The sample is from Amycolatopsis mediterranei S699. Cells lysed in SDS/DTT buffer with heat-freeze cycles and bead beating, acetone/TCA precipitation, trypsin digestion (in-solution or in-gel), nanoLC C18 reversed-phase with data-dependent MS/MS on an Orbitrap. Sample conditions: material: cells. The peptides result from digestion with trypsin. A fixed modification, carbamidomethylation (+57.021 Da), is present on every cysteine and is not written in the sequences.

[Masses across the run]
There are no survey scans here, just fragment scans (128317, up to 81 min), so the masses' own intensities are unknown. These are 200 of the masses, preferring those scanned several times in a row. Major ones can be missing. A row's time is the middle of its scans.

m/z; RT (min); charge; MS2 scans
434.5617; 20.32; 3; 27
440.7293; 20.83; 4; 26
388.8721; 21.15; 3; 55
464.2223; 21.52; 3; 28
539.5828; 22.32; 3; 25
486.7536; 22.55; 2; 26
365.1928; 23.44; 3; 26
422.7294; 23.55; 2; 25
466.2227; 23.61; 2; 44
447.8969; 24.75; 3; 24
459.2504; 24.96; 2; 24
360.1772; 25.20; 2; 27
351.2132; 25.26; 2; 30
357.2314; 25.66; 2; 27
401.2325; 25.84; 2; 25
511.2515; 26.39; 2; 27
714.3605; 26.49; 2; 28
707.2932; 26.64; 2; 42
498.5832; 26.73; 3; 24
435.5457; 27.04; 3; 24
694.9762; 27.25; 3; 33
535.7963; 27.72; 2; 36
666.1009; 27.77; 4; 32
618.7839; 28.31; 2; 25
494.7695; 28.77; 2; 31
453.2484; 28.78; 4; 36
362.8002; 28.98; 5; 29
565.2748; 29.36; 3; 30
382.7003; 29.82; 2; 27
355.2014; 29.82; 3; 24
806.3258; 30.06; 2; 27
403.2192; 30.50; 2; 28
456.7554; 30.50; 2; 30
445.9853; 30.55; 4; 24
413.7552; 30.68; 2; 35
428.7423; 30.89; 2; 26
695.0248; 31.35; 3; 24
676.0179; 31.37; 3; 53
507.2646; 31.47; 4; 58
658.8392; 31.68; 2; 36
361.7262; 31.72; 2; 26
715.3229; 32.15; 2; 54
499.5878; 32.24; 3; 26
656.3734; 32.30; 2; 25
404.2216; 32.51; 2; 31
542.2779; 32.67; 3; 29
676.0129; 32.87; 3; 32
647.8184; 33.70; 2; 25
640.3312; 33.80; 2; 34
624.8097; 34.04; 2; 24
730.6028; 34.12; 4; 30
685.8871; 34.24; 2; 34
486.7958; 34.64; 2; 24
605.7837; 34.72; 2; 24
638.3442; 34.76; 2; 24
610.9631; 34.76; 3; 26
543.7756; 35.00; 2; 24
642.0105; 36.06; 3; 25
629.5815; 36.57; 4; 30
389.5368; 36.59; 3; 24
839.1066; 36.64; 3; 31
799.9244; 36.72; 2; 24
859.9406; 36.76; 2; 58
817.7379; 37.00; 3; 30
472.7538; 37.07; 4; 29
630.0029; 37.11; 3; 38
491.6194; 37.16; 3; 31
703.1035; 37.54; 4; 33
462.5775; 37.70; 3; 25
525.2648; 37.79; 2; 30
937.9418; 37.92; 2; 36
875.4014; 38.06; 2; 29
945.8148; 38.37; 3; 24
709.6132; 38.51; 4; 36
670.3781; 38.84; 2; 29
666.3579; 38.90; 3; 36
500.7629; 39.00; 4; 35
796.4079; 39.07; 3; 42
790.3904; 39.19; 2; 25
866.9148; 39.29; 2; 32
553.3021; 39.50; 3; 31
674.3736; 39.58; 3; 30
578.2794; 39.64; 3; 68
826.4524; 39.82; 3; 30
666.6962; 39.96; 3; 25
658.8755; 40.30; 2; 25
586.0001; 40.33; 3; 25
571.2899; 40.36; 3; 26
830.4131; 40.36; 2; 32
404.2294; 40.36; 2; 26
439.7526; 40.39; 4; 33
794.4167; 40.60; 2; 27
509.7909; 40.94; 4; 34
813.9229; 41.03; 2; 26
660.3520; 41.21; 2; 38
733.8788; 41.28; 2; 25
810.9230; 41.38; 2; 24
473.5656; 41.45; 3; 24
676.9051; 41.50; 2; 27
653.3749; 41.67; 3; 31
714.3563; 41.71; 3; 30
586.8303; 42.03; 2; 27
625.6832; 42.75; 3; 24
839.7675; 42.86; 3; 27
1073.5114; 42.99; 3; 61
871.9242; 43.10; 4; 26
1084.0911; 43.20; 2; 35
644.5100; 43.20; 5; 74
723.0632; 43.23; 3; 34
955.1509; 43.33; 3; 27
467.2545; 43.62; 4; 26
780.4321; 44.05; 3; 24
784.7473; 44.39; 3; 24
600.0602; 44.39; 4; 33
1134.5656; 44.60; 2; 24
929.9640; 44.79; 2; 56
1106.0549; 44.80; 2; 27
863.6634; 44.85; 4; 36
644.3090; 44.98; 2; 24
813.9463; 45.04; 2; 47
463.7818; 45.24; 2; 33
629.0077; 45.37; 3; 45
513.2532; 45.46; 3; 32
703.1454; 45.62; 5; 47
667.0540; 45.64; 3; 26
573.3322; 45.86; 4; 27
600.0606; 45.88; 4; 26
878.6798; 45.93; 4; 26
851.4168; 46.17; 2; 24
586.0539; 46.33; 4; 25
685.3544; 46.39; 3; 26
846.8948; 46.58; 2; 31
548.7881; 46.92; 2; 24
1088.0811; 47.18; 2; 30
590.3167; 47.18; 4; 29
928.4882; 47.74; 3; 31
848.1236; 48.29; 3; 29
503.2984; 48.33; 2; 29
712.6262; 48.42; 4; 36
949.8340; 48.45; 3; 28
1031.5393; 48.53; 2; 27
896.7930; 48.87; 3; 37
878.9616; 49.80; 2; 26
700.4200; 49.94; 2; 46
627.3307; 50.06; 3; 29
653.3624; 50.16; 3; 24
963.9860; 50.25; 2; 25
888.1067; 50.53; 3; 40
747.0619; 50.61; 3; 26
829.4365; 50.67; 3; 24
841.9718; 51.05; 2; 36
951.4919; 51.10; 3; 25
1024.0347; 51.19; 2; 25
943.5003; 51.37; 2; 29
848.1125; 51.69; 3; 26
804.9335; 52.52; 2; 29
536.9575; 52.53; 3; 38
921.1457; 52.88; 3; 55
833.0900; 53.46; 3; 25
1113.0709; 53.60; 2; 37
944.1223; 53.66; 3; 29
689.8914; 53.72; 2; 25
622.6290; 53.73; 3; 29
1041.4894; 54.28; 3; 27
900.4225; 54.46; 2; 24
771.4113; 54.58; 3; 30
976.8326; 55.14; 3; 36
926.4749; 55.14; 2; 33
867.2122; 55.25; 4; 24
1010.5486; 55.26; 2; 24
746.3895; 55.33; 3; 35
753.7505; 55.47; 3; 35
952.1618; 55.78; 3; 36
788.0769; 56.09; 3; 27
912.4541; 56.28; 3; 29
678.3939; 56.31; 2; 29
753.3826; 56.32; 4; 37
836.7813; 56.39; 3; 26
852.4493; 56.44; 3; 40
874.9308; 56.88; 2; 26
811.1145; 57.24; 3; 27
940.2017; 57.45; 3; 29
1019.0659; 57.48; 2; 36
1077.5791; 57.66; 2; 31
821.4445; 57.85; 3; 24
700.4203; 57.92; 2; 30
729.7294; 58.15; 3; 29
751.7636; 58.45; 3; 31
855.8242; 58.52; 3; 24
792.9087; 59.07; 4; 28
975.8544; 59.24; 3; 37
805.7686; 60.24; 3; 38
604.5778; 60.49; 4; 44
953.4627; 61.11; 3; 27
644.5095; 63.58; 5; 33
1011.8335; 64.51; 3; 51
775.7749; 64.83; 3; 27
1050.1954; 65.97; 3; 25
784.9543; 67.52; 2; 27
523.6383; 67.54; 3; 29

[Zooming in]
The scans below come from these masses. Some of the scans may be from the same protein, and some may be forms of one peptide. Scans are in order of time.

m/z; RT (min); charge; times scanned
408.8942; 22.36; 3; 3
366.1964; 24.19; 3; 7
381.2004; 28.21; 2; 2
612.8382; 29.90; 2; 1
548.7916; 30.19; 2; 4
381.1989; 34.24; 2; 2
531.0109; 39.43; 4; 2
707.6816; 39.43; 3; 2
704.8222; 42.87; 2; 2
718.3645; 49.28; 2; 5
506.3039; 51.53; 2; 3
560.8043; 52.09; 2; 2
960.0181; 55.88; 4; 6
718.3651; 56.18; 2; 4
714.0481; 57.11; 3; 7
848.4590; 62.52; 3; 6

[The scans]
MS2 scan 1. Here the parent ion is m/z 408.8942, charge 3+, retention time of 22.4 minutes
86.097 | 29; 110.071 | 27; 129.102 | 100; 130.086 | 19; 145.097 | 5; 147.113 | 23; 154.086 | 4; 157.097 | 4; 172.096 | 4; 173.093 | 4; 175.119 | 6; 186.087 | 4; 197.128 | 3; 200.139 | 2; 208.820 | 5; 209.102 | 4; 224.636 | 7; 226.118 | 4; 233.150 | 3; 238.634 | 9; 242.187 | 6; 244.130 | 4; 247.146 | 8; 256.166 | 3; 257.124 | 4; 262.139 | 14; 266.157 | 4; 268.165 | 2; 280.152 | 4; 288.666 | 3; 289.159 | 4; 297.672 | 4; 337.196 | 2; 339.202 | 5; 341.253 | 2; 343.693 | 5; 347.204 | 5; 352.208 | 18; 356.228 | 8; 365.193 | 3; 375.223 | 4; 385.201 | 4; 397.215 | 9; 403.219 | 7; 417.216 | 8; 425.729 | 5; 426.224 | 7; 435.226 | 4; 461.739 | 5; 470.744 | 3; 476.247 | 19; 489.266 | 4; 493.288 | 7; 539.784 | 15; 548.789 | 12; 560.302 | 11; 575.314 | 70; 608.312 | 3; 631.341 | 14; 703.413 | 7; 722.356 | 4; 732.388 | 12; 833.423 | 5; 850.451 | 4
Call: KGVAHTAANIDK (0.99)
Matched peaks:
| m/z | ion |
|---|---|
| 86.097 | imm(L/I) |
| 110.071 | imm(H) |
| 129.102 | y1-H2O |
| 130.086 | y1-NH3 |
| 145.097 | int. TA-CO |
| 147.113 | y1 |
| 157.097 | int. GV |
| 173.093 | int. TA |
| 186.087 | int. AN |
| 209.102 | int. AH |
| 238.634 | b5-NH3 2+ |
| 244.130 | y2-H2O |
| 247.146 | b5 2+ |
| 257.124 | int. AAN |
| 262.139 | y2 |
| 268.165 | b3-NH3 |
| 288.666 | b6-H2O 2+ |
| 289.159 | b6-NH3 2+ |
| 297.672 | b6 2+ |
| 339.202 | b4-NH3 |
| 356.228 | b4 |
| 365.193 | int. GVAH |
| 375.223 | y3 |
| 403.219 | precursor-NH3 3+ |
| 417.216 | b9-NH3 2+ |
| 425.729 | b9 2+ |
| 426.224 | y8-H2O 2+ |
| 435.226 | y8 2+ |
| 461.739 | y9-H2O 2+ |
| 470.744 | y9 2+ |
| 489.266 | y4 |
| 493.288 | b5 |
| 539.784 | b11 2+ |
| 548.789 | y11 2+ |
| 560.302 | y5 |
| 631.341 | y6 |
| 732.388 | y7 |
| 833.423 | b9-NH3 |
| 850.451 | b9 |

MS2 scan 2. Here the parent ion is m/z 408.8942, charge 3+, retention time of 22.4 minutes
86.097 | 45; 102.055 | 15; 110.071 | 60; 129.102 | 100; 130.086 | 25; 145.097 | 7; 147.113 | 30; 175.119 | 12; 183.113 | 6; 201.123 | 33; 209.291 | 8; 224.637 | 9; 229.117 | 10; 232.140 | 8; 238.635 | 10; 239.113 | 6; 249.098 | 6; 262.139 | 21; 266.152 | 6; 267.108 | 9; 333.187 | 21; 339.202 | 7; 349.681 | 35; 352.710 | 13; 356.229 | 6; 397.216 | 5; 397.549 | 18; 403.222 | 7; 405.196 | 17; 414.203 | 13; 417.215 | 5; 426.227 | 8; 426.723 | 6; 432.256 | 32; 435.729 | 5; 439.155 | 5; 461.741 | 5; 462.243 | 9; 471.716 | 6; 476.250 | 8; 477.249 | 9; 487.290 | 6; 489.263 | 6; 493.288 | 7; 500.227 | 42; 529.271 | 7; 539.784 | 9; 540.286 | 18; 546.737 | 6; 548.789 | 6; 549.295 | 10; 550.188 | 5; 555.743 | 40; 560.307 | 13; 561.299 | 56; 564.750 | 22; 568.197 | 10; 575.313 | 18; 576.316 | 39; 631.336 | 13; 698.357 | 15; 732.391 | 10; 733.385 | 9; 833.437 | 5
Same precursor as scan 1 and at about the same time. The peaks in common include scan 1's b11 2+, y1, y2, y4, y5, y6, y7 and y11 2+.
Call: KGVAHTAANIDK (0.99)
Matched peaks:
| m/z | ion |
|---|---|
| 86.097 | imm(L/I) |
| 110.071 | imm(H) |
| 129.102 | y1-H2O |
| 130.086 | y1-NH3 |
| 147.113 | y1 |
| 238.635 | b5-NH3 2+ |
| 262.139 | y2 |
| 333.187 | b7 2+ |
| 339.202 | b4-NH3 |
| 356.229 | b4 |
| 403.222 | precursor-NH3 3+ |
| 417.215 | b9-NH3 2+ |
| 426.227 | y8-H2O 2+ |
| 426.723 | y8-NH3 2+ |
| 461.741 | y9-H2O 2+ |
| 489.263 | y4 |
| 493.288 | b5 |
| 539.784 | b11 2+ |
| 540.286 | y11-NH3 2+ |
| 548.789 | y11 2+ |
| 560.307 | y5 |
| 576.316 | b6-H2O |
| 631.336 | y6 |
| 732.391 | y7 |
| 833.437 | b9-NH3 |

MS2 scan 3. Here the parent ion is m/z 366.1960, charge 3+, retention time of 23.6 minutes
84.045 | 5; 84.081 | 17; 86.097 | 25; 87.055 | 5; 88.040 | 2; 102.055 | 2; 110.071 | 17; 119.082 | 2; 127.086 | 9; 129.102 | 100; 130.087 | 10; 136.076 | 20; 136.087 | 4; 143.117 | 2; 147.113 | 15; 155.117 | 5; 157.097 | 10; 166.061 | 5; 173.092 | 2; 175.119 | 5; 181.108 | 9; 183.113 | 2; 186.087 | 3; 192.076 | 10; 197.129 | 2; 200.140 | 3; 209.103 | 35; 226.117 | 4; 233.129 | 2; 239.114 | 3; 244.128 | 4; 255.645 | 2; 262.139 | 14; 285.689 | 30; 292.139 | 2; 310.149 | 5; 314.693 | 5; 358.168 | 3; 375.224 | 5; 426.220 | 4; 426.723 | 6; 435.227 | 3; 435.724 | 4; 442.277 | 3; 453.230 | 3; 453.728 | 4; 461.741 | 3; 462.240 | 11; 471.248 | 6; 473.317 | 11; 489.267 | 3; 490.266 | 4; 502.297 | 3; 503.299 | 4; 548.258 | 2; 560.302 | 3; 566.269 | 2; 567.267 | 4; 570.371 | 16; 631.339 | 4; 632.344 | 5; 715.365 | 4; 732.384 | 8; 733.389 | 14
Relative to scan 1, this peptide measures about 128.09 Da lighter. Recurring here: scan 1's y1, y2, y3, y4, y5, y6, y7 and y8 2+.
Call: GVAHTAANIDK (0.99)
Matched peaks:
| m/z | ion |
|---|---|
| 84.081 | imm(K-NH3) |
| 86.097 | imm(L/I) |
| 87.055 | imm(N) |
| 88.040 | imm(D) |
| 110.071 | imm(H) |
| 129.102 | a2 |
| 130.087 | y1-NH3 |
| 147.113 | y1 |
| 157.097 | b2 |
| 173.092 | int. TA |
| 181.108 | int. AH-CO |
| 186.087 | int. AN |
| 200.140 | a3 |
| 209.103 | int. AH |
| 239.114 | int. HT |
| 244.128 | y2-H2O |
| 262.139 | y2 |
| 292.139 | int. AHT-H2O |
| 310.149 | int. AHT |
| 375.224 | y3 |
| 426.220 | y8-H2O 2+ |
| 435.227 | y8 2+ |
| 461.741 | y9-H2O 2+ |
| 489.267 | y4 |
| 560.302 | y5 |
| 631.339 | y6 |
| 715.365 | y7-NH3 |
| 732.384 | y7 |

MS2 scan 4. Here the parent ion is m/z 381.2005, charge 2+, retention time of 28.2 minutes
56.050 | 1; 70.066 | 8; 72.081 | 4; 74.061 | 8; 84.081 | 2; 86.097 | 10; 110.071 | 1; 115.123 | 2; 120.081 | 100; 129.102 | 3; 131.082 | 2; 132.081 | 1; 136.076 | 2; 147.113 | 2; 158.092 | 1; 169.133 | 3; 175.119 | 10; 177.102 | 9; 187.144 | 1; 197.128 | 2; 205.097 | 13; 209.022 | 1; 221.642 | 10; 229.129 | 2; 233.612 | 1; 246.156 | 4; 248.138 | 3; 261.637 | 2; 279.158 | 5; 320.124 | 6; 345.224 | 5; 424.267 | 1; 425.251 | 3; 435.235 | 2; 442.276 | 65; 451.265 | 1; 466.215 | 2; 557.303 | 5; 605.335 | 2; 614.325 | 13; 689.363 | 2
Call: FGDPVAR (0.99)
Matched peaks:
| m/z | ion |
|---|---|
| 70.066 | imm(P) |
| 72.081 | imm(V) |
| 120.081 | imm(F) |
| 158.092 | y1-NH3 |
| 169.133 | int. PV-CO |
| 175.119 | y1 |
| 177.102 | a2 |
| 197.128 | int. PV |
| 205.097 | b2 |
| 221.642 | y4 2+ |
| 229.129 | y2-NH3 |
| 246.156 | y2 |
| 279.158 | y5 2+ |
| 320.124 | b3 |
| 345.224 | y3 |
| 424.267 | y4-H2O |
| 425.251 | y4-NH3 |
| 442.276 | y4 |
| 557.303 | y5 |
| 614.325 | y6 |

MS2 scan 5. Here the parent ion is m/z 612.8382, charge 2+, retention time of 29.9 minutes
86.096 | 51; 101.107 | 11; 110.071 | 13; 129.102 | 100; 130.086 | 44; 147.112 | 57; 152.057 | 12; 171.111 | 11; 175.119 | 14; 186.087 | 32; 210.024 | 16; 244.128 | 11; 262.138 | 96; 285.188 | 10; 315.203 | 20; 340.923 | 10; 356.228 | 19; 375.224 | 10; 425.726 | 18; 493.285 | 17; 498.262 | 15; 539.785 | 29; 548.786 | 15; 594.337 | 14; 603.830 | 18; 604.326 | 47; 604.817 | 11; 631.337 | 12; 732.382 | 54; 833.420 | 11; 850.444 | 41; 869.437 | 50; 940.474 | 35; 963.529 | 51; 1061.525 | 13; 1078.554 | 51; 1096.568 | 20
The same neutral mass as scan 1, in a different charge state, but 8 min later. Recurring here: that scan's b9 2+, b11 2+, y1, y2, y3, y6, y7 and y11 2+.
Call: KGVAHTAANIDK (0.99)
Matched peaks:
| m/z | ion |
|---|---|
| 86.096 | imm(L/I) |
| 101.107 | a1 |
| 110.071 | imm(H) |
| 129.102 | y1-H2O |
| 130.086 | y1-NH3 |
| 147.112 | y1 |
| 171.111 | int. VA |
| 186.087 | int. AN |
| 244.128 | y2-H2O |
| 262.138 | y2 |
| 285.188 | b3 |
| 356.228 | b4 |
| 375.224 | y3 |
| 425.726 | b9 2+ |
| 493.285 | b5 |
| 539.785 | b11 2+ |
| 548.786 | y11 2+ |
| 594.337 | b6 |
| 603.830 | precursor-H2O 2+ |
| 604.326 | precursor-NH3 2+ |
| 631.337 | y6 |
| 732.382 | y7 |
| 833.420 | b9-NH3 |
| 850.444 | b9 |
| 869.437 | y8 |
| 940.474 | y9 |
| 963.529 | b10 |
| 1061.525 | b11-NH3 |
| 1078.554 | b11 |
| 1096.568 | y11 |

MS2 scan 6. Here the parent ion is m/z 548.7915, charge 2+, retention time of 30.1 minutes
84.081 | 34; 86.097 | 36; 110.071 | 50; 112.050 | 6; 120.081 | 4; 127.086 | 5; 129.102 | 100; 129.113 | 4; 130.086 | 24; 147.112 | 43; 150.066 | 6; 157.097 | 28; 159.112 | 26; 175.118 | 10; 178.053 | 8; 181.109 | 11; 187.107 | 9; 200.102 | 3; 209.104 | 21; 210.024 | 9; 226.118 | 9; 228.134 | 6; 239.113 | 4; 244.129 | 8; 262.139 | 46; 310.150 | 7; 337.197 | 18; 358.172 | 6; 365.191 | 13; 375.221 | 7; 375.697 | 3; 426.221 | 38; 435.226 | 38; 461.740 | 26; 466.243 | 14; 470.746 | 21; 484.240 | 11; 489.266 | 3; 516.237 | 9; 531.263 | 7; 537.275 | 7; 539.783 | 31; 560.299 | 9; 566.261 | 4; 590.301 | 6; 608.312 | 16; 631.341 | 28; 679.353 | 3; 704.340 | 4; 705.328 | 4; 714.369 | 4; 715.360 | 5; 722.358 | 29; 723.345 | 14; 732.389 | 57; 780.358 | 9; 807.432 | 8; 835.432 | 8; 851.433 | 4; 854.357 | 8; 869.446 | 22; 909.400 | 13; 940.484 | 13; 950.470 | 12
Same neutral mass as scan 3, in a different charge state, but 6 min later. The peaks in common include that scan's y1, y2, y3, y4, y5, y6, y7 and y8 2+.
Call: GVAHTAANIDK (0.99)
Matched peaks:
| m/z | ion |
|---|---|
| 84.081 | imm(K-NH3) |
| 86.097 | imm(L/I) |
| 110.071 | imm(H) |
| 129.102 | a2 |
| 130.086 | y1-NH3 |
| 147.112 | y1 |
| 157.097 | b2 |
| 181.109 | int. AH-CO |
| 209.104 | int. AH |
| 228.134 | b3 |
| 239.113 | int. HT |
| 244.129 | y2-H2O |
| 262.139 | y2 |
| 310.150 | int. AHT |
| 337.197 | a4 |
| 358.172 | int. TAAN |
| 365.191 | b4 |
| 375.221 | y3 |
| 426.221 | y8-H2O 2+ |
| 435.226 | y8 2+ |
| 461.740 | y9-H2O 2+ |
| 466.243 | b5 |
| 470.746 | y9 2+ |
| 489.266 | y4 |
| 537.275 | b6 |
| 539.783 | precursor-H2O 2+ |
| 560.299 | y5 |
| 590.301 | b7-H2O |
| 608.312 | b7 |
| 631.341 | y6 |
| 704.340 | b8-H2O |
| 705.328 | b8-NH3 |
| 714.369 | y7-H2O |
| 715.360 | y7-NH3 |
| 722.358 | b8 |
| 732.389 | y7 |
| 835.432 | b9 |
| 851.433 | y8-H2O |
| 869.446 | y8 |
| 940.484 | y9 |
| 950.470 | b10 |

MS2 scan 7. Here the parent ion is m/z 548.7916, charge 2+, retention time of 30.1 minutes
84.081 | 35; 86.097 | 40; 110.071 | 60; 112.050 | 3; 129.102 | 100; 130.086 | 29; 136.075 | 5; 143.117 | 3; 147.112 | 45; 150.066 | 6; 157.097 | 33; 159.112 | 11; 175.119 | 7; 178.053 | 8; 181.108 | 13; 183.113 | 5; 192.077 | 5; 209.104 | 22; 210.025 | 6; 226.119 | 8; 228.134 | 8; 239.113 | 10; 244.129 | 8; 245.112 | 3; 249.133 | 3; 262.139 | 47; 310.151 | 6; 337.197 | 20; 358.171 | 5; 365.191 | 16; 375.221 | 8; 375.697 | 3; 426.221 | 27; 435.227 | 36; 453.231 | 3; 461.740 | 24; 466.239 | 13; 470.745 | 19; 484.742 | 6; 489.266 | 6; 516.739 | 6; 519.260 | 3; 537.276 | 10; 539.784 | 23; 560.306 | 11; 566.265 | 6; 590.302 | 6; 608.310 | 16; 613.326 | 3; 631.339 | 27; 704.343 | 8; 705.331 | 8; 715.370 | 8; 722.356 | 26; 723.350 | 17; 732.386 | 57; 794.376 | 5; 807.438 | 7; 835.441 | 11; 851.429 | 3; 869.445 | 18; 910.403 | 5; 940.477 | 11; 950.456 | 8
The same precursor as scan 6 and at about the same time. The peaks in common include that scan's y4, y5, y6, y7, y8, y8 2+, y9 and y9 2+.
Call: GVAHTAANIDK (0.99)
Matched peaks:
| m/z | ion |
|---|---|
| 84.081 | imm(K-NH3) |
| 86.097 | imm(L/I) |
| 110.071 | imm(H) |
| 129.102 | a2 |
| 130.086 | y1-NH3 |
| 147.112 | y1 |
| 157.097 | b2 |
| 181.108 | int. AH-CO |
| 209.104 | int. AH |
| 228.134 | b3 |
| 239.113 | int. HT |
| 244.129 | y2-H2O |
| 245.112 | y2-NH3 |
| 262.139 | y2 |
| 310.151 | int. AHT |
| 337.197 | a4 |
| 358.171 | int. TAAN |
| 365.191 | b4 |
| 375.221 | y3 |
| 426.221 | y8-H2O 2+ |
| 435.227 | y8 2+ |
| 461.740 | y9-H2O 2+ |
| 466.239 | b5 |
| 470.745 | y9 2+ |
| 489.266 | y4 |
| 519.260 | b6-H2O |
| 537.276 | b6 |
| 539.784 | precursor-H2O 2+ |
| 560.306 | y5 |
| 590.302 | b7-H2O |
| 608.310 | b7 |
| 613.326 | y6-H2O |
| 631.339 | y6 |
| 704.343 | b8-H2O |
| 705.331 | b8-NH3 |
| 722.356 | b8 |
| 732.386 | y7 |
| 835.441 | b9 |
| 851.429 | y8-H2O |
| 869.445 | y8 |
| 940.477 | y9 |
| 950.456 | b10 |

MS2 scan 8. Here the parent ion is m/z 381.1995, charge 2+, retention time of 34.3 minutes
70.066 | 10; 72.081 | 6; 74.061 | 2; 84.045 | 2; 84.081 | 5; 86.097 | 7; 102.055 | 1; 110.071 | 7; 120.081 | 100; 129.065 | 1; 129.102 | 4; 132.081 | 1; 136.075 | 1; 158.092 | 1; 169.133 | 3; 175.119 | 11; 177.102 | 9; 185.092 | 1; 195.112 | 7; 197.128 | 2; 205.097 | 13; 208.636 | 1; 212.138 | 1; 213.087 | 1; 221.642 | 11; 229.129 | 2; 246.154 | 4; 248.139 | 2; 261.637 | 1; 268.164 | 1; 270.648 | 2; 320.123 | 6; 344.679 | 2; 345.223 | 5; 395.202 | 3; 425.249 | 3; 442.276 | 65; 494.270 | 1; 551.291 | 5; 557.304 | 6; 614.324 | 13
Same precursor as scan 4, but 6 min later. Shared peaks include that scan's b3, y1, y2, y3, y4, y4 2+, y5 and y6.
Call: FGDPVAR (0.99)
Matched peaks:
| m/z | ion |
|---|---|
| 70.066 | imm(P) |
| 72.081 | imm(V) |
| 120.081 | imm(F) |
| 158.092 | y1-NH3 |
| 169.133 | int. PV-CO |
| 175.119 | y1 |
| 177.102 | a2 |
| 185.092 | int. DP-CO |
| 197.128 | int. PV |
| 205.097 | b2 |
| 213.087 | int. DP |
| 221.642 | y4 2+ |
| 229.129 | y2-NH3 |
| 246.154 | y2 |
| 268.164 | int. PVA |
| 320.123 | b3 |
| 345.223 | y3 |
| 425.249 | y4-NH3 |
| 442.276 | y4 |
| 557.304 | y5 |
| 614.324 | y6 |

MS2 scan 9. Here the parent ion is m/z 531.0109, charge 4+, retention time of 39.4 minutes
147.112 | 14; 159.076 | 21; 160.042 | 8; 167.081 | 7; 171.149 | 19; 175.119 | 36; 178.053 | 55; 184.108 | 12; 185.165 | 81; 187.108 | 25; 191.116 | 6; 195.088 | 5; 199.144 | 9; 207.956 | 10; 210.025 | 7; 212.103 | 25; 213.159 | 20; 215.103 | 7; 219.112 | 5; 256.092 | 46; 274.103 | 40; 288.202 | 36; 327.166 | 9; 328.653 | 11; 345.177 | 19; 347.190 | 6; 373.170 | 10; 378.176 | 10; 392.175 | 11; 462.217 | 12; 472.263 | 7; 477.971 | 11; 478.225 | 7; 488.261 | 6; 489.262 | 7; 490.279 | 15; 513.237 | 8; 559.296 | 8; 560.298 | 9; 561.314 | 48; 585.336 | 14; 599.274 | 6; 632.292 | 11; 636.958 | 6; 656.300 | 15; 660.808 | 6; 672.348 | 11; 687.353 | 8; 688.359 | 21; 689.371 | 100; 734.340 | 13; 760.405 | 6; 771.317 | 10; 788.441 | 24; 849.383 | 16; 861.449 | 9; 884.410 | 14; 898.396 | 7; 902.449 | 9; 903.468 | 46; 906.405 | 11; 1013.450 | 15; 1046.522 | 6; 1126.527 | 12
Call: LVPNTEFGHLEIDGHDAEK (0.99)
Matched peaks:
| m/z | ion |
|---|---|
| 147.112 | y1 |
| 185.165 | a2 |
| 213.159 | b2 |
| 328.653 | y6 2+ |
| 347.190 | y3 |
| 462.217 | y4 |
| 477.971 | y17 4+ |
| 478.225 | y17 4+ isotope |
| 599.274 | y5 |
| 632.292 | y11 2+ |
| 636.958 | y17 3+ |
| 656.300 | y6 |
| 660.808 | y12 2+ |
| 734.340 | y13 2+ |
| 771.317 | y7 |
| 849.383 | y15 2+ |
| 884.410 | y8 |
| 906.405 | y16 2+ |
| 1013.450 | y9 |
| 1126.527 | y10 |

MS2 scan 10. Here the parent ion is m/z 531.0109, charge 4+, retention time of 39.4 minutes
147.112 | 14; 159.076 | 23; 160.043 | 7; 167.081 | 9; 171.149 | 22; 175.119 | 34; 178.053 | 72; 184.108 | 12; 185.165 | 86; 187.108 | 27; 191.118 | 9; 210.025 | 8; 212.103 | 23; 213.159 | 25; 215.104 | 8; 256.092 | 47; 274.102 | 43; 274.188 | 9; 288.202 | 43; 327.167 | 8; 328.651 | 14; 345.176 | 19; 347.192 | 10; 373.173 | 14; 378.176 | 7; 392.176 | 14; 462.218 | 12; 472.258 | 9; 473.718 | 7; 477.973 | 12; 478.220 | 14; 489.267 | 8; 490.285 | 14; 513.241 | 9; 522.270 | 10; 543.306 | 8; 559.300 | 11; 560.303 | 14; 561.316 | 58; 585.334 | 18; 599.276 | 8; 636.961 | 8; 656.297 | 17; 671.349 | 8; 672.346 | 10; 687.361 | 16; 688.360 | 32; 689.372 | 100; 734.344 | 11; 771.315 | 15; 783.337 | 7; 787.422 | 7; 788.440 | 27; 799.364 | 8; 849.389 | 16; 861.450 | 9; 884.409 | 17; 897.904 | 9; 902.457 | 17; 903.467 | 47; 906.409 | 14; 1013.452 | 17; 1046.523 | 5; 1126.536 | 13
The same precursor as scan 9 and at about the same time. Recurring here: that scan's y8, y9, y10, y13 2+, y15 2+, y16 2+, y17 3+ and y17 4+.
Call: LVPNTEFGHLEIDGHDAEK (0.99)
Matched peaks:
| m/z | ion |
|---|---|
| 147.112 | y1 |
| 185.165 | a2 |
| 213.159 | b2 |
| 328.651 | y6 2+ |
| 347.192 | y3 |
| 462.218 | y4 |
| 477.973 | y17 4+ |
| 478.220 | y17 4+ isotope |
| 599.276 | y5 |
| 636.961 | y17 3+ |
| 656.297 | y6 |
| 734.344 | y13 2+ |
| 849.389 | y15 2+ |
| 884.409 | y8 |
| 897.904 | y16-NH3 2+ |
| 906.409 | y16 2+ |
| 1013.452 | y9 |
| 1126.536 | y10 |

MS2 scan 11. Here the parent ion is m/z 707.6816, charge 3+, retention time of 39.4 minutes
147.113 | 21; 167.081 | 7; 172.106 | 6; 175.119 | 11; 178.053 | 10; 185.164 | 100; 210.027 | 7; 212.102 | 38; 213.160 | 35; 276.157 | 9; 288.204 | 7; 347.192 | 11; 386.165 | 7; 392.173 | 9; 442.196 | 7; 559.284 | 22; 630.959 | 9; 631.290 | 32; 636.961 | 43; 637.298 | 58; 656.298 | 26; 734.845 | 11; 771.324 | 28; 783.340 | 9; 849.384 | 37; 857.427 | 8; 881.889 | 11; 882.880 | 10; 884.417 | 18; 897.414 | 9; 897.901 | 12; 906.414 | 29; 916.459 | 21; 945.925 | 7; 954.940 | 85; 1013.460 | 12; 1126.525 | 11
Same neutral mass as scan 9, in a different charge state and at about the same time. Shared peaks include that scan's y6, y7, y8, y9, y10, y15 2+, y16 2+ and y17 3+.
Call: LVPNTEFGHLEIDGHDAEK (0.99)
Matched peaks:
| m/z | ion |
|---|---|
| 147.113 | y1 |
| 185.164 | a2 |
| 212.102 | int. PN |
| 213.160 | b2 |
| 276.157 | y2 |
| 347.192 | y3 |
| 386.165 | y7 2+ |
| 442.196 | int. PNTE |
| 636.961 | y17 3+ |
| 637.298 | y17 3+ isotope |
| 656.298 | y6 |
| 771.324 | y7 |
| 849.384 | y15 2+ |
| 884.417 | y8 |
| 897.414 | y16-H2O 2+ |
| 897.901 | y16-NH3 2+ |
| 906.414 | y16 2+ |
| 945.925 | y17-H2O 2+ |
| 954.940 | y17 2+ |
| 1013.460 | y9 |
| 1126.525 | y10 |

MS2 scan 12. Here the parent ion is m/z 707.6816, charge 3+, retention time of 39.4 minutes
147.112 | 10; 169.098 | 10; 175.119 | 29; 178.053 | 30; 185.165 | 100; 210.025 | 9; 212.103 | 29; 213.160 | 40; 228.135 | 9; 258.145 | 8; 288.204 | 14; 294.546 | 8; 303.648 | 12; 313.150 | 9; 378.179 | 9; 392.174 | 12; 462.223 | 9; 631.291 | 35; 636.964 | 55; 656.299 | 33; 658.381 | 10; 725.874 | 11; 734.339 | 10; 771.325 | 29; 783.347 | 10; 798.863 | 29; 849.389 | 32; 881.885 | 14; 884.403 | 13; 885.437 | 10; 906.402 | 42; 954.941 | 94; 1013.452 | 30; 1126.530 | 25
The same precursor as scan 11 and at about the same time. Recurring here: scan 11's y7, y8, y9, y10, y15 2+, y16 2+, y17 2+ and y17 3+.
Call: LVPNTEFGHLEIDGHDAEK (0.99)
Matched peaks:
| m/z | ion |
|---|---|
| 147.112 | y1 |
| 185.165 | a2 |
| 212.103 | int. PN |
| 213.160 | b2 |
| 258.145 | y2-H2O |
| 313.150 | int. PNT |
| 462.223 | y4 |
| 636.964 | y17 3+ |
| 656.299 | y6 |
| 734.339 | y13 2+ |
| 771.325 | y7 |
| 798.863 | y14 2+ |
| 849.389 | y15 2+ |
| 884.403 | y8 |
| 906.402 | y16 2+ |
| 954.941 | y17 2+ |
| 1013.452 | y9 |
| 1126.530 | y10 |

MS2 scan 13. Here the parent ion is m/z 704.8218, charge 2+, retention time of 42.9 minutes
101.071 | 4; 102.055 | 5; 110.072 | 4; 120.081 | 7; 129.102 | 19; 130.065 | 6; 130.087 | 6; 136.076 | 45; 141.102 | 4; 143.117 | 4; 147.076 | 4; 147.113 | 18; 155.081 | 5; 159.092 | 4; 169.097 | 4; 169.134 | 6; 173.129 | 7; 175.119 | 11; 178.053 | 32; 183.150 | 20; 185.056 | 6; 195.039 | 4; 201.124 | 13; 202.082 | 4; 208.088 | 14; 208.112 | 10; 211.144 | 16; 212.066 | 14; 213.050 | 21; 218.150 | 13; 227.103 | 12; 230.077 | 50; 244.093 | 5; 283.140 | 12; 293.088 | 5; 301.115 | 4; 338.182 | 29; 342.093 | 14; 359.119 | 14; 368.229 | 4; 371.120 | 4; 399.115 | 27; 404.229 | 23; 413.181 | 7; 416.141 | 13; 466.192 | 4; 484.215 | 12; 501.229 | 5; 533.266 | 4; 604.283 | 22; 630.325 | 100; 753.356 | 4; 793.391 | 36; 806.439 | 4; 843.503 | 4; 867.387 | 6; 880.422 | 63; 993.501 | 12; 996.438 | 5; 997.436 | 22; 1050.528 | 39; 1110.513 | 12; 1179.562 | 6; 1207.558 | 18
Call: DNEGLSYPEWAK (0.99)
Matched peaks:
| m/z | ion |
|---|---|
| 102.055 | imm(E) |
| 129.102 | y1-H2O |
| 130.087 | y1-NH3 |
| 136.076 | imm(Y) |
| 147.113 | y1 |
| 159.092 | imm(W) |
| 201.124 | y2-NH3 |
| 202.082 | a2 |
| 212.066 | b2-H2O |
| 213.050 | b2-NH3 |
| 218.150 | y2 |
| 227.103 | int. PE |
| 230.077 | b2 |
| 244.093 | int. NE |
| 301.115 | int. NEG |
| 342.093 | b3-NH3 |
| 359.119 | b3 |
| 399.115 | b4-NH3 |
| 404.229 | y3 |
| 413.181 | int. PEW |
| 416.141 | b4 |
| 484.215 | int. PEWA |
| 533.266 | y4 |
| 630.325 | y5 |
| 793.391 | y6 |
| 880.422 | y7 |
| 993.501 | y8 |
| 1050.528 | y9 |
| 1179.562 | y10 |

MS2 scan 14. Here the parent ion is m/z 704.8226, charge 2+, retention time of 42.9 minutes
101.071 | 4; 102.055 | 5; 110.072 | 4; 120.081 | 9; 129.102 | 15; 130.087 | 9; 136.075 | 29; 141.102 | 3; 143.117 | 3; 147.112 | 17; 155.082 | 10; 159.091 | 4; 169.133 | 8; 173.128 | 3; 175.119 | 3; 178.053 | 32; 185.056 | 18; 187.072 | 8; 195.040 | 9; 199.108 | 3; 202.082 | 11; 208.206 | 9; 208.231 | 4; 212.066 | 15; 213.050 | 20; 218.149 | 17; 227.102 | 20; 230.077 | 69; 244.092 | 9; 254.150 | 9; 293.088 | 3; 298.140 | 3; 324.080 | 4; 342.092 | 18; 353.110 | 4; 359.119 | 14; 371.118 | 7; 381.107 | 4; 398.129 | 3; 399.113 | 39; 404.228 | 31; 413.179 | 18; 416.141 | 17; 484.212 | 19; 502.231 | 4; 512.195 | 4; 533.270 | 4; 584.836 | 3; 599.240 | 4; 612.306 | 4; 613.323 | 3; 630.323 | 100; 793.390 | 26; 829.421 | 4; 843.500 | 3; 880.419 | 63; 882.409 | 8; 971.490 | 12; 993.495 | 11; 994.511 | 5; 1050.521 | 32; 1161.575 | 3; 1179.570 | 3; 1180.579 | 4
Same precursor as scan 13 and at about the same time. The peaks in common include scan 13's y3, y4, y5, y6, y7, y8, y9 and y10.
Call: DNEGLSYPEWAK (0.99)
Matched peaks:
| m/z | ion |
|---|---|
| 102.055 | imm(E) |
| 129.102 | y1-H2O |
| 130.087 | y1-NH3 |
| 136.075 | imm(Y) |
| 147.112 | y1 |
| 159.091 | imm(W) |
| 187.072 | int. EG |
| 199.108 | int. PE-CO |
| 202.082 | a2 |
| 212.066 | b2-H2O |
| 213.050 | b2-NH3 |
| 218.149 | y2 |
| 227.102 | int. PE |
| 230.077 | b2 |
| 244.092 | int. NE |
| 342.092 | b3-NH3 |
| 359.119 | b3 |
| 398.129 | b4-H2O |
| 399.113 | b4-NH3 |
| 404.228 | y3 |
| 413.179 | int. PEW |
| 416.141 | b4 |
| 512.195 | b5-NH3 |
| 533.270 | y4 |
| 612.306 | y5-H2O |
| 630.323 | y5 |
| 793.390 | y6 |
| 880.419 | y7 |
| 993.495 | y8 |
| 1050.521 | y9 |
| 1179.570 | y10 |
| 1180.579 | y10 isotope |

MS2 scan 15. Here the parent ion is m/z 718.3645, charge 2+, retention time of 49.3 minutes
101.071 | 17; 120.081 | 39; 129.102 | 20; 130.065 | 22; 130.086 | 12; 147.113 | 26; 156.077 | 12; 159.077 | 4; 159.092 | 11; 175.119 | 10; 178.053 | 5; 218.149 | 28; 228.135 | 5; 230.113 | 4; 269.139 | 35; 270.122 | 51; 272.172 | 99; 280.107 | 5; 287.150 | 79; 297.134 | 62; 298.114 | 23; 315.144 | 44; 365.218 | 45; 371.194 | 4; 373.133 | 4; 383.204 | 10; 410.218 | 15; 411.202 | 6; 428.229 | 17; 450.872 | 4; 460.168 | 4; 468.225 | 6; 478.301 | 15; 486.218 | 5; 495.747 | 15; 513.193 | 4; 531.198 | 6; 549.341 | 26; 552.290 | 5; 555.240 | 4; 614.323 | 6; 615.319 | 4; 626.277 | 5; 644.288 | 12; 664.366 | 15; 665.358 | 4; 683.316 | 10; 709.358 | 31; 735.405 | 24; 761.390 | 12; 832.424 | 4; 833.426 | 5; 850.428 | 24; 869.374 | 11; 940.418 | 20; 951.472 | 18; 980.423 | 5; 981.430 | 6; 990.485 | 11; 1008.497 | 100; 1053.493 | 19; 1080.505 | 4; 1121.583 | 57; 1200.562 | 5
Call: QWIGTDADALFAK (0.99)
Matched peaks:
| m/z | ion |
|---|---|
| 101.071 | a1 |
| 120.081 | imm(F) |
| 129.102 | y1-H2O |
| 130.086 | y1-NH3 |
| 147.113 | y1 |
| 159.077 | int. GT |
| 159.092 | imm(W) |
| 218.149 | y2 |
| 287.150 | a2 |
| 297.134 | b2-H2O |
| 315.144 | b2 |
| 365.218 | y3 |
| 371.194 | int. ADAL |
| 373.133 | int. DADA |
| 410.218 | b3-H2O |
| 411.202 | b3-NH3 |
| 428.229 | b3 |
| 468.225 | b4-NH3 |
| 478.301 | y4 |
| 495.747 | y10-H2O 2+ |
| 549.341 | y5 |
| 552.290 | y11-H2O 2+ |
| 664.366 | y6 |
| 683.316 | b6-H2O |
| 709.358 | precursor-H2O 2+ |
| 735.405 | y7 |
| 832.424 | y8-H2O |
| 850.428 | y8 |
| 869.374 | b8-H2O |
| 940.418 | b9-H2O |
| 951.472 | y9 |
| 990.485 | y10-H2O |
| 1008.497 | y10 |
| 1053.493 | b10-H2O |
| 1121.583 | y11 |
| 1200.562 | b11-H2O |

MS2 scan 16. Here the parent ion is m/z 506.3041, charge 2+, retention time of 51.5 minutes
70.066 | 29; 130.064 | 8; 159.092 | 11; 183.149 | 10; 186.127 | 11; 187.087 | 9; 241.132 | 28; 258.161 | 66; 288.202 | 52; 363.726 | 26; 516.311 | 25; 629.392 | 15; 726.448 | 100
Call: WVPLLDIR (0.99)
Matched peaks:
| m/z | ion |
|---|---|
| 70.066 | imm(P) |
| 159.092 | imm(W) |
| 258.161 | a2 |
| 288.202 | y2 |
| 363.726 | y6 2+ |
| 516.311 | y4 |
| 629.392 | y5 |
| 726.448 | y6 |

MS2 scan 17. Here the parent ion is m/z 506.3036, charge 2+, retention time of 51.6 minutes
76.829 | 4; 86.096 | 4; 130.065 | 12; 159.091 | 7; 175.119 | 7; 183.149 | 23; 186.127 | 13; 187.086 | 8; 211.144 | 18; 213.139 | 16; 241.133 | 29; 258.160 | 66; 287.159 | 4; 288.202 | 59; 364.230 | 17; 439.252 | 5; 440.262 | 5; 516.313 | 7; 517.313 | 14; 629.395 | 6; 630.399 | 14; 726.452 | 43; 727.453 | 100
Same precursor as scan 16 and at about the same time. Recurring here: that scan's y2, y4, y5 and y6.
Call: WVPLLDIR (0.99)
Matched peaks:
| m/z | ion |
|---|---|
| 86.096 | imm(L/I) |
| 159.091 | imm(W) |
| 175.119 | y1 |
| 183.149 | int. PL-CO |
| 211.144 | int. PL |
| 258.160 | a2 |
| 288.202 | y2 |
| 439.252 | int. PLLD |
| 516.313 | y4 |
| 629.395 | y5 |
| 726.452 | y6 |

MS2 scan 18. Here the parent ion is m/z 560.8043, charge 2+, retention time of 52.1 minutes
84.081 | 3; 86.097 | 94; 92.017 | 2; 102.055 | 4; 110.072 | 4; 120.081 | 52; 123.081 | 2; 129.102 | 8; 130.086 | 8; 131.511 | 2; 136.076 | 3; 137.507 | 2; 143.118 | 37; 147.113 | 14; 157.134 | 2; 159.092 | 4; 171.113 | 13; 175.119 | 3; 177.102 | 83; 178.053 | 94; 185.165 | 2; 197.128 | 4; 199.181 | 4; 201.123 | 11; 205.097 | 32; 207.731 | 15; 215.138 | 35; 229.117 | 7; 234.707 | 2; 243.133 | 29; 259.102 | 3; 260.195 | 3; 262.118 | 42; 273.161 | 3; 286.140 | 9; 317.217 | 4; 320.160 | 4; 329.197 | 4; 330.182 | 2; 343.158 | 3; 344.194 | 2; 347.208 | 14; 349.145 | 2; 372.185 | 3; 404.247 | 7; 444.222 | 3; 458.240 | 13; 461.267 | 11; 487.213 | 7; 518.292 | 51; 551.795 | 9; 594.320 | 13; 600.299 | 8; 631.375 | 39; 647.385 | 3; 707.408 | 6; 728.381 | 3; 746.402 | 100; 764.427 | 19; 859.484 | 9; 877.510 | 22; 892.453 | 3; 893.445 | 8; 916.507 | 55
Call: GFGIDIGGSGIK (0.99)
Matched peaks:
| m/z | ion |
|---|---|
| 84.081 | imm(K-NH3) |
| 86.097 | imm(L/I) |
| 120.081 | imm(F) |
| 129.102 | y1-H2O |
| 130.086 | y1-NH3 |
| 143.118 | int. GI-CO |
| 147.113 | y1 |
| 171.113 | int. GI |
| 177.102 | a2 |
| 201.123 | int. ID-CO |
| 205.097 | b2 |
| 229.117 | int. ID |
| 259.102 | int. GGSG |
| 260.195 | y2 |
| 262.118 | b3 |
| 286.140 | int. GID |
| 317.217 | y3 |
| 343.158 | int. DIGG |
| 404.247 | y4 |
| 461.267 | y5 |
| 518.292 | y6 |
| 551.795 | precursor-H2O 2+ |
| 631.375 | y7 |
| 746.402 | y8 |
| 859.484 | y9 |
| 916.507 | y10 |

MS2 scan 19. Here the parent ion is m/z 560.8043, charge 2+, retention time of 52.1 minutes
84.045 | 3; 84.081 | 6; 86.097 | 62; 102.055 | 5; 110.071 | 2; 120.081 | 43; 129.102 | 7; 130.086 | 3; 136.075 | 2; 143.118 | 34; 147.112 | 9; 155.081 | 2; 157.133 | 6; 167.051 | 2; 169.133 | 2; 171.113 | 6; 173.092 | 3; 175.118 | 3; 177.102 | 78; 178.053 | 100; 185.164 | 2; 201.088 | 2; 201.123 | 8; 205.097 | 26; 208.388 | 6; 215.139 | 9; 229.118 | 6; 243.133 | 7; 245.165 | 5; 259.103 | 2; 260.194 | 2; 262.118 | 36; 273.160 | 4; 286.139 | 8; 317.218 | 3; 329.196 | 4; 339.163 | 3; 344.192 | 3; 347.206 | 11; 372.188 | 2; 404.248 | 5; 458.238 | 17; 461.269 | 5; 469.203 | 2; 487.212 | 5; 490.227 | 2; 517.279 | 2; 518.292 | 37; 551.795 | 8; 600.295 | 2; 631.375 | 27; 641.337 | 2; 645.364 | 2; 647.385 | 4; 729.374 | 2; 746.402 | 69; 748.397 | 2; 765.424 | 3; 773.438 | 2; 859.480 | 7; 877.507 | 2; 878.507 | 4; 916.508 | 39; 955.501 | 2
Same precursor as scan 18 and at about the same time. Recurring here: that scan's y3, y4, y5, y6, y7, y8, y9 and y10.
Call: GFGIDIGGSGIK (0.99)
Matched peaks:
| m/z | ion |
|---|---|
| 84.081 | imm(K-NH3) |
| 86.097 | imm(L/I) |
| 120.081 | imm(F) |
| 129.102 | y1-H2O |
| 130.086 | y1-NH3 |
| 143.118 | int. GI-CO |
| 147.112 | y1 |
| 171.113 | int. GI |
| 177.102 | a2 |
| 201.123 | int. ID-CO |
| 205.097 | b2 |
| 229.118 | int. ID |
| 259.103 | int. GGSG |
| 260.194 | y2 |
| 262.118 | b3 |
| 286.139 | int. GID |
| 317.218 | y3 |
| 404.248 | y4 |
| 461.269 | y5 |
| 490.227 | b5 |
| 518.292 | y6 |
| 551.795 | precursor-H2O 2+ |
| 631.375 | y7 |
| 729.374 | y8-NH3 |
| 746.402 | y8 |
| 859.480 | y9 |
| 916.508 | y10 |

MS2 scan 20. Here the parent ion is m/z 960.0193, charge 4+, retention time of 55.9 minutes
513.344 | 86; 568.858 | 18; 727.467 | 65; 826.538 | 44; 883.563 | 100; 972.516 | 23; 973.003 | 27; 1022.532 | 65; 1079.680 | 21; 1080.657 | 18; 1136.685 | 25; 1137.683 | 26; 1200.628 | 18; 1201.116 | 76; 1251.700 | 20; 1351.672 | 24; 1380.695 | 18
Call: IETPKPSTPSAVADVVHDVVTQAGWDGPVGVTLPAVVK (0.60)
Matched peaks:
| m/z | ion |
|---|---|
| 513.344 | y5 |
| 568.858 | y12 2+ |
| 727.467 | y7 |
| 826.538 | y8 |
| 883.563 | y9 |
| 972.516 | b19 2+ |
| 1079.680 | y11 |
| 1136.685 | y12 |
| 1137.683 | y12 isotope |
| 1200.628 | b24 2+ |

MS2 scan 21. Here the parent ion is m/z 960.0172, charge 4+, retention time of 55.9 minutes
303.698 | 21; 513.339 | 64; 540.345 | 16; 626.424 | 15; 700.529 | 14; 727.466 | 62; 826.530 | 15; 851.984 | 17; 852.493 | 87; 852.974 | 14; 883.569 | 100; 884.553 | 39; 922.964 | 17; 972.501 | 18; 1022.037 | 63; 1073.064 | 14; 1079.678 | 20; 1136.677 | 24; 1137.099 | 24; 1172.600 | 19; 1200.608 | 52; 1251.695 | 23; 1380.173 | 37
Call: IETPKPSTPSAVADVVHDVVTQAGWDGPVGVTLPAVVK (0.90)
Matched peaks:
| m/z | ion |
|---|---|
| 513.339 | y5 |
| 540.345 | y11 2+ |
| 626.424 | y6 |
| 727.466 | y7 |
| 826.530 | y8 |
| 883.569 | y9 |
| 922.964 | b18 2+ |
| 972.501 | b19 2+ |
| 1022.037 | b20 2+ |
| 1079.678 | y11 |
| 1200.608 | b24 2+ |

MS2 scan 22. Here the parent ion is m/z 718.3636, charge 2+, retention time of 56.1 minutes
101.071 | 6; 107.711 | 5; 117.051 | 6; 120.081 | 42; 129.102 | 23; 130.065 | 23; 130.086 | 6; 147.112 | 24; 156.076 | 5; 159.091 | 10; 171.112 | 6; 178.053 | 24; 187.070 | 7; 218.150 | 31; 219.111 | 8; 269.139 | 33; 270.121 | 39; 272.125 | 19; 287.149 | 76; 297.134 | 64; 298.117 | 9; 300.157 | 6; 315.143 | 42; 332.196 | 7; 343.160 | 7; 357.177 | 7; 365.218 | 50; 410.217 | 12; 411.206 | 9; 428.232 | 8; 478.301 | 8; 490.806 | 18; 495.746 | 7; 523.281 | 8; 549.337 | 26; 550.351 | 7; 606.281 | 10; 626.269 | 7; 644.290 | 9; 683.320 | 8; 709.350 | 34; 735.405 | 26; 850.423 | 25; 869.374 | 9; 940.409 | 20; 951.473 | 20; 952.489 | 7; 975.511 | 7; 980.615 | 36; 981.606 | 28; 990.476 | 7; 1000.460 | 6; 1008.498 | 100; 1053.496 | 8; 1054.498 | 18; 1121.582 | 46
The same precursor as scan 15, but 7 min later. Shared peaks include scan 15's y3, y4, y5, y7, y8, y9, y10 and y11.
Call: QWIGTDADALFAK (0.99)
Matched peaks:
| m/z | ion |
|---|---|
| 101.071 | a1 |
| 120.081 | imm(F) |
| 129.102 | y1-H2O |
| 130.086 | y1-NH3 |
| 147.112 | y1 |
| 159.091 | imm(W) |
| 171.112 | int. IG |
| 187.070 | int. DA |
| 218.150 | y2 |
| 219.111 | int. FA |
| 287.149 | a2 |
| 297.134 | b2-H2O |
| 298.117 | b2-NH3 |
| 300.157 | int. DAL |
| 315.143 | b2 |
| 332.196 | int. ALF |
| 365.218 | y3 |
| 410.217 | b3-H2O |
| 411.206 | b3-NH3 |
| 428.232 | b3 |
| 478.301 | y4 |
| 495.746 | y10-H2O 2+ |
| 549.337 | y5 |
| 683.320 | b6-H2O |
| 709.350 | precursor-H2O 2+ |
| 735.405 | y7 |
| 850.423 | y8 |
| 869.374 | b8-H2O |
| 940.409 | b9-H2O |
| 951.473 | y9 |
| 990.476 | y10-H2O |
| 1008.498 | y10 |
| 1053.496 | b10-H2O |
| 1054.498 | b10-NH3 |
| 1121.582 | y11 |

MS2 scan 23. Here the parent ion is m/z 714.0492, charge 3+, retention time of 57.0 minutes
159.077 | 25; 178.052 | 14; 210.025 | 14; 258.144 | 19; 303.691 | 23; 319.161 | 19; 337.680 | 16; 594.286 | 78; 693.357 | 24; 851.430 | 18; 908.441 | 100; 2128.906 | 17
Call: TGVTALLTFGTGIGSAVFQDGK (0.90)
Matched peaks:
| m/z | ion |
|---|---|
| 159.077 | b2 |
| 258.144 | b3 |
| 319.161 | y3 |
| 594.286 | y5 |
| 693.357 | y6 |
| 851.430 | y8 |
| 908.441 | y9 |

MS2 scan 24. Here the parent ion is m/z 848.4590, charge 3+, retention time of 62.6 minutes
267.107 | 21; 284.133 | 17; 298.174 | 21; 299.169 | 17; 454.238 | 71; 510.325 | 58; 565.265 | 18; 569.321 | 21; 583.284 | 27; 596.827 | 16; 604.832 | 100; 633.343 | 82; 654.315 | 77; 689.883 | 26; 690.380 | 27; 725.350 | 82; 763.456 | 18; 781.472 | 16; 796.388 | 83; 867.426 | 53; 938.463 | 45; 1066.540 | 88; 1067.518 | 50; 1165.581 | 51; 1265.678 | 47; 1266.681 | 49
Call: TPVLVASLQNNAGIVGAAAAAAEGIQH (0.99)
Matched peaks:
| m/z | ion |
|---|---|
| 267.107 | y2-NH3 |
| 284.133 | y2 |
| 298.174 | b3 |
| 299.169 | int. GIQ |
| 454.238 | y4 |
| 510.325 | b5 |
| 565.265 | y5-H2O |
| 583.284 | y5 |
| 654.315 | y6 |
| 725.350 | y7 |
| 781.472 | b8 |
| 796.388 | y8 |
| 867.426 | y9 |
| 938.463 | y10 |
| 1165.581 | y13 |
| 1265.678 | b13 |
| 1266.681 | b13 isotope |

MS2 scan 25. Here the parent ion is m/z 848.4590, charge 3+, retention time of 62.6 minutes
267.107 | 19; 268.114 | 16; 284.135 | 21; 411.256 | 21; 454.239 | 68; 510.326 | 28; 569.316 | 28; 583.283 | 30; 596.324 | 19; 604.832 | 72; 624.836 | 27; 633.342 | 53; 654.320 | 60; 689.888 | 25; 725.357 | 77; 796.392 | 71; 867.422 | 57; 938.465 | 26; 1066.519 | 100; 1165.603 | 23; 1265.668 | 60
The same precursor as scan 24 and at about the same time. Shared peaks include that scan's y4, y5, y6, y7, y8, y9, y10 and y13.
Call: TPVLVASLQNNAGIVGAAAAAAEGIQH (0.99)
Matched peaks:
| m/z | ion |
|---|---|
| 267.107 | y2-NH3 |
| 284.135 | y2 |
| 411.256 | b4 |
| 454.239 | y4 |
| 510.326 | b5 |
| 583.283 | y5 |
| 654.320 | y6 |
| 725.357 | y7 |
| 796.392 | y8 |
| 867.422 | y9 |
| 938.465 | y10 |
| 1066.519 | y12 |
| 1165.603 | y13 |
| 1265.668 | b13 |

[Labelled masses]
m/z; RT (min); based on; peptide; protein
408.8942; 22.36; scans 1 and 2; KGVAHTAANIDK; Polyphosphate glucokinase (A0A9R0NUY5)
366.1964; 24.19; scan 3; GVAHTAANIDK; Polyphosphate glucokinase (A0A9R0NUY5)
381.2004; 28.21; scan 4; FGDPVAR; Polyphosphate glucokinase (A0A9R0NUY5)
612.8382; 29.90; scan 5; KGVAHTAANIDK; Polyphosphate glucokinase (A0A9R0NUY5)
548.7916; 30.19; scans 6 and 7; GVAHTAANIDK; Polyphosphate glucokinase (A0A9R0NUY5)
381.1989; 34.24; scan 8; FGDPVAR; Polyphosphate glucokinase (A0A9R0NUY5)
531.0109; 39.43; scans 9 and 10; LVPNTEFGHLEIDGHDAEK; Polyphosphate glucokinase (A0A9R0NUY5)
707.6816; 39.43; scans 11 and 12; LVPNTEFGHLEIDGHDAEK; Polyphosphate glucokinase (A0A9R0NUY5)
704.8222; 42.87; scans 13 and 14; DNEGLSYPEWAK; Polyphosphate glucokinase (A0A9R0NUY5)
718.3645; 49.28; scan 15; QWIGTDADALFAK; Polyphosphate glucokinase (A0A9R0NUY5)
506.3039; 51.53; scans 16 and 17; WVPLLDIR; Polyphosphate glucokinase (A0A9R0NUY5)
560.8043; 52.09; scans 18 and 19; GFGIDIGGSGIK; Polyphosphate glucokinase (A0A9R0NUY5)
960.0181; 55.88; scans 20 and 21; IETPKPSTPSAVADVVHDVVTQAGWDGPVGVTLPAVVK; Polyphosphate glucokinase (A0A9R0NUY5)
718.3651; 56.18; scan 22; QWIGTDADALFAK; Polyphosphate glucokinase (A0A9R0NUY5)
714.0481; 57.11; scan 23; TGVTALLTFGTGIGSAVFQDGK; Polyphosphate glucokinase (A0A9R0NUY5)
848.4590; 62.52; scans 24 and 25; TPVLVASLQNNAGIVGAAAAAAEGIQH; Polyphosphate glucokinase (A0A9R0NUY5)

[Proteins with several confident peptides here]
- Scans 1, 2, 3, 4, 5, 6, 7, 8, 9, 10, 11, 12, 13, 14, 15, 16, 17, 18, 19, 21, 22, 23, 24 and 25: 11 peptides of Polyphosphate glucokinase (RAM_13220, A0A9R0NUY5). These scans cover residues 8-19, 37-99, 124-171, 179-190 and 221-255 of its 255 residues. Scan 20 may belong here too.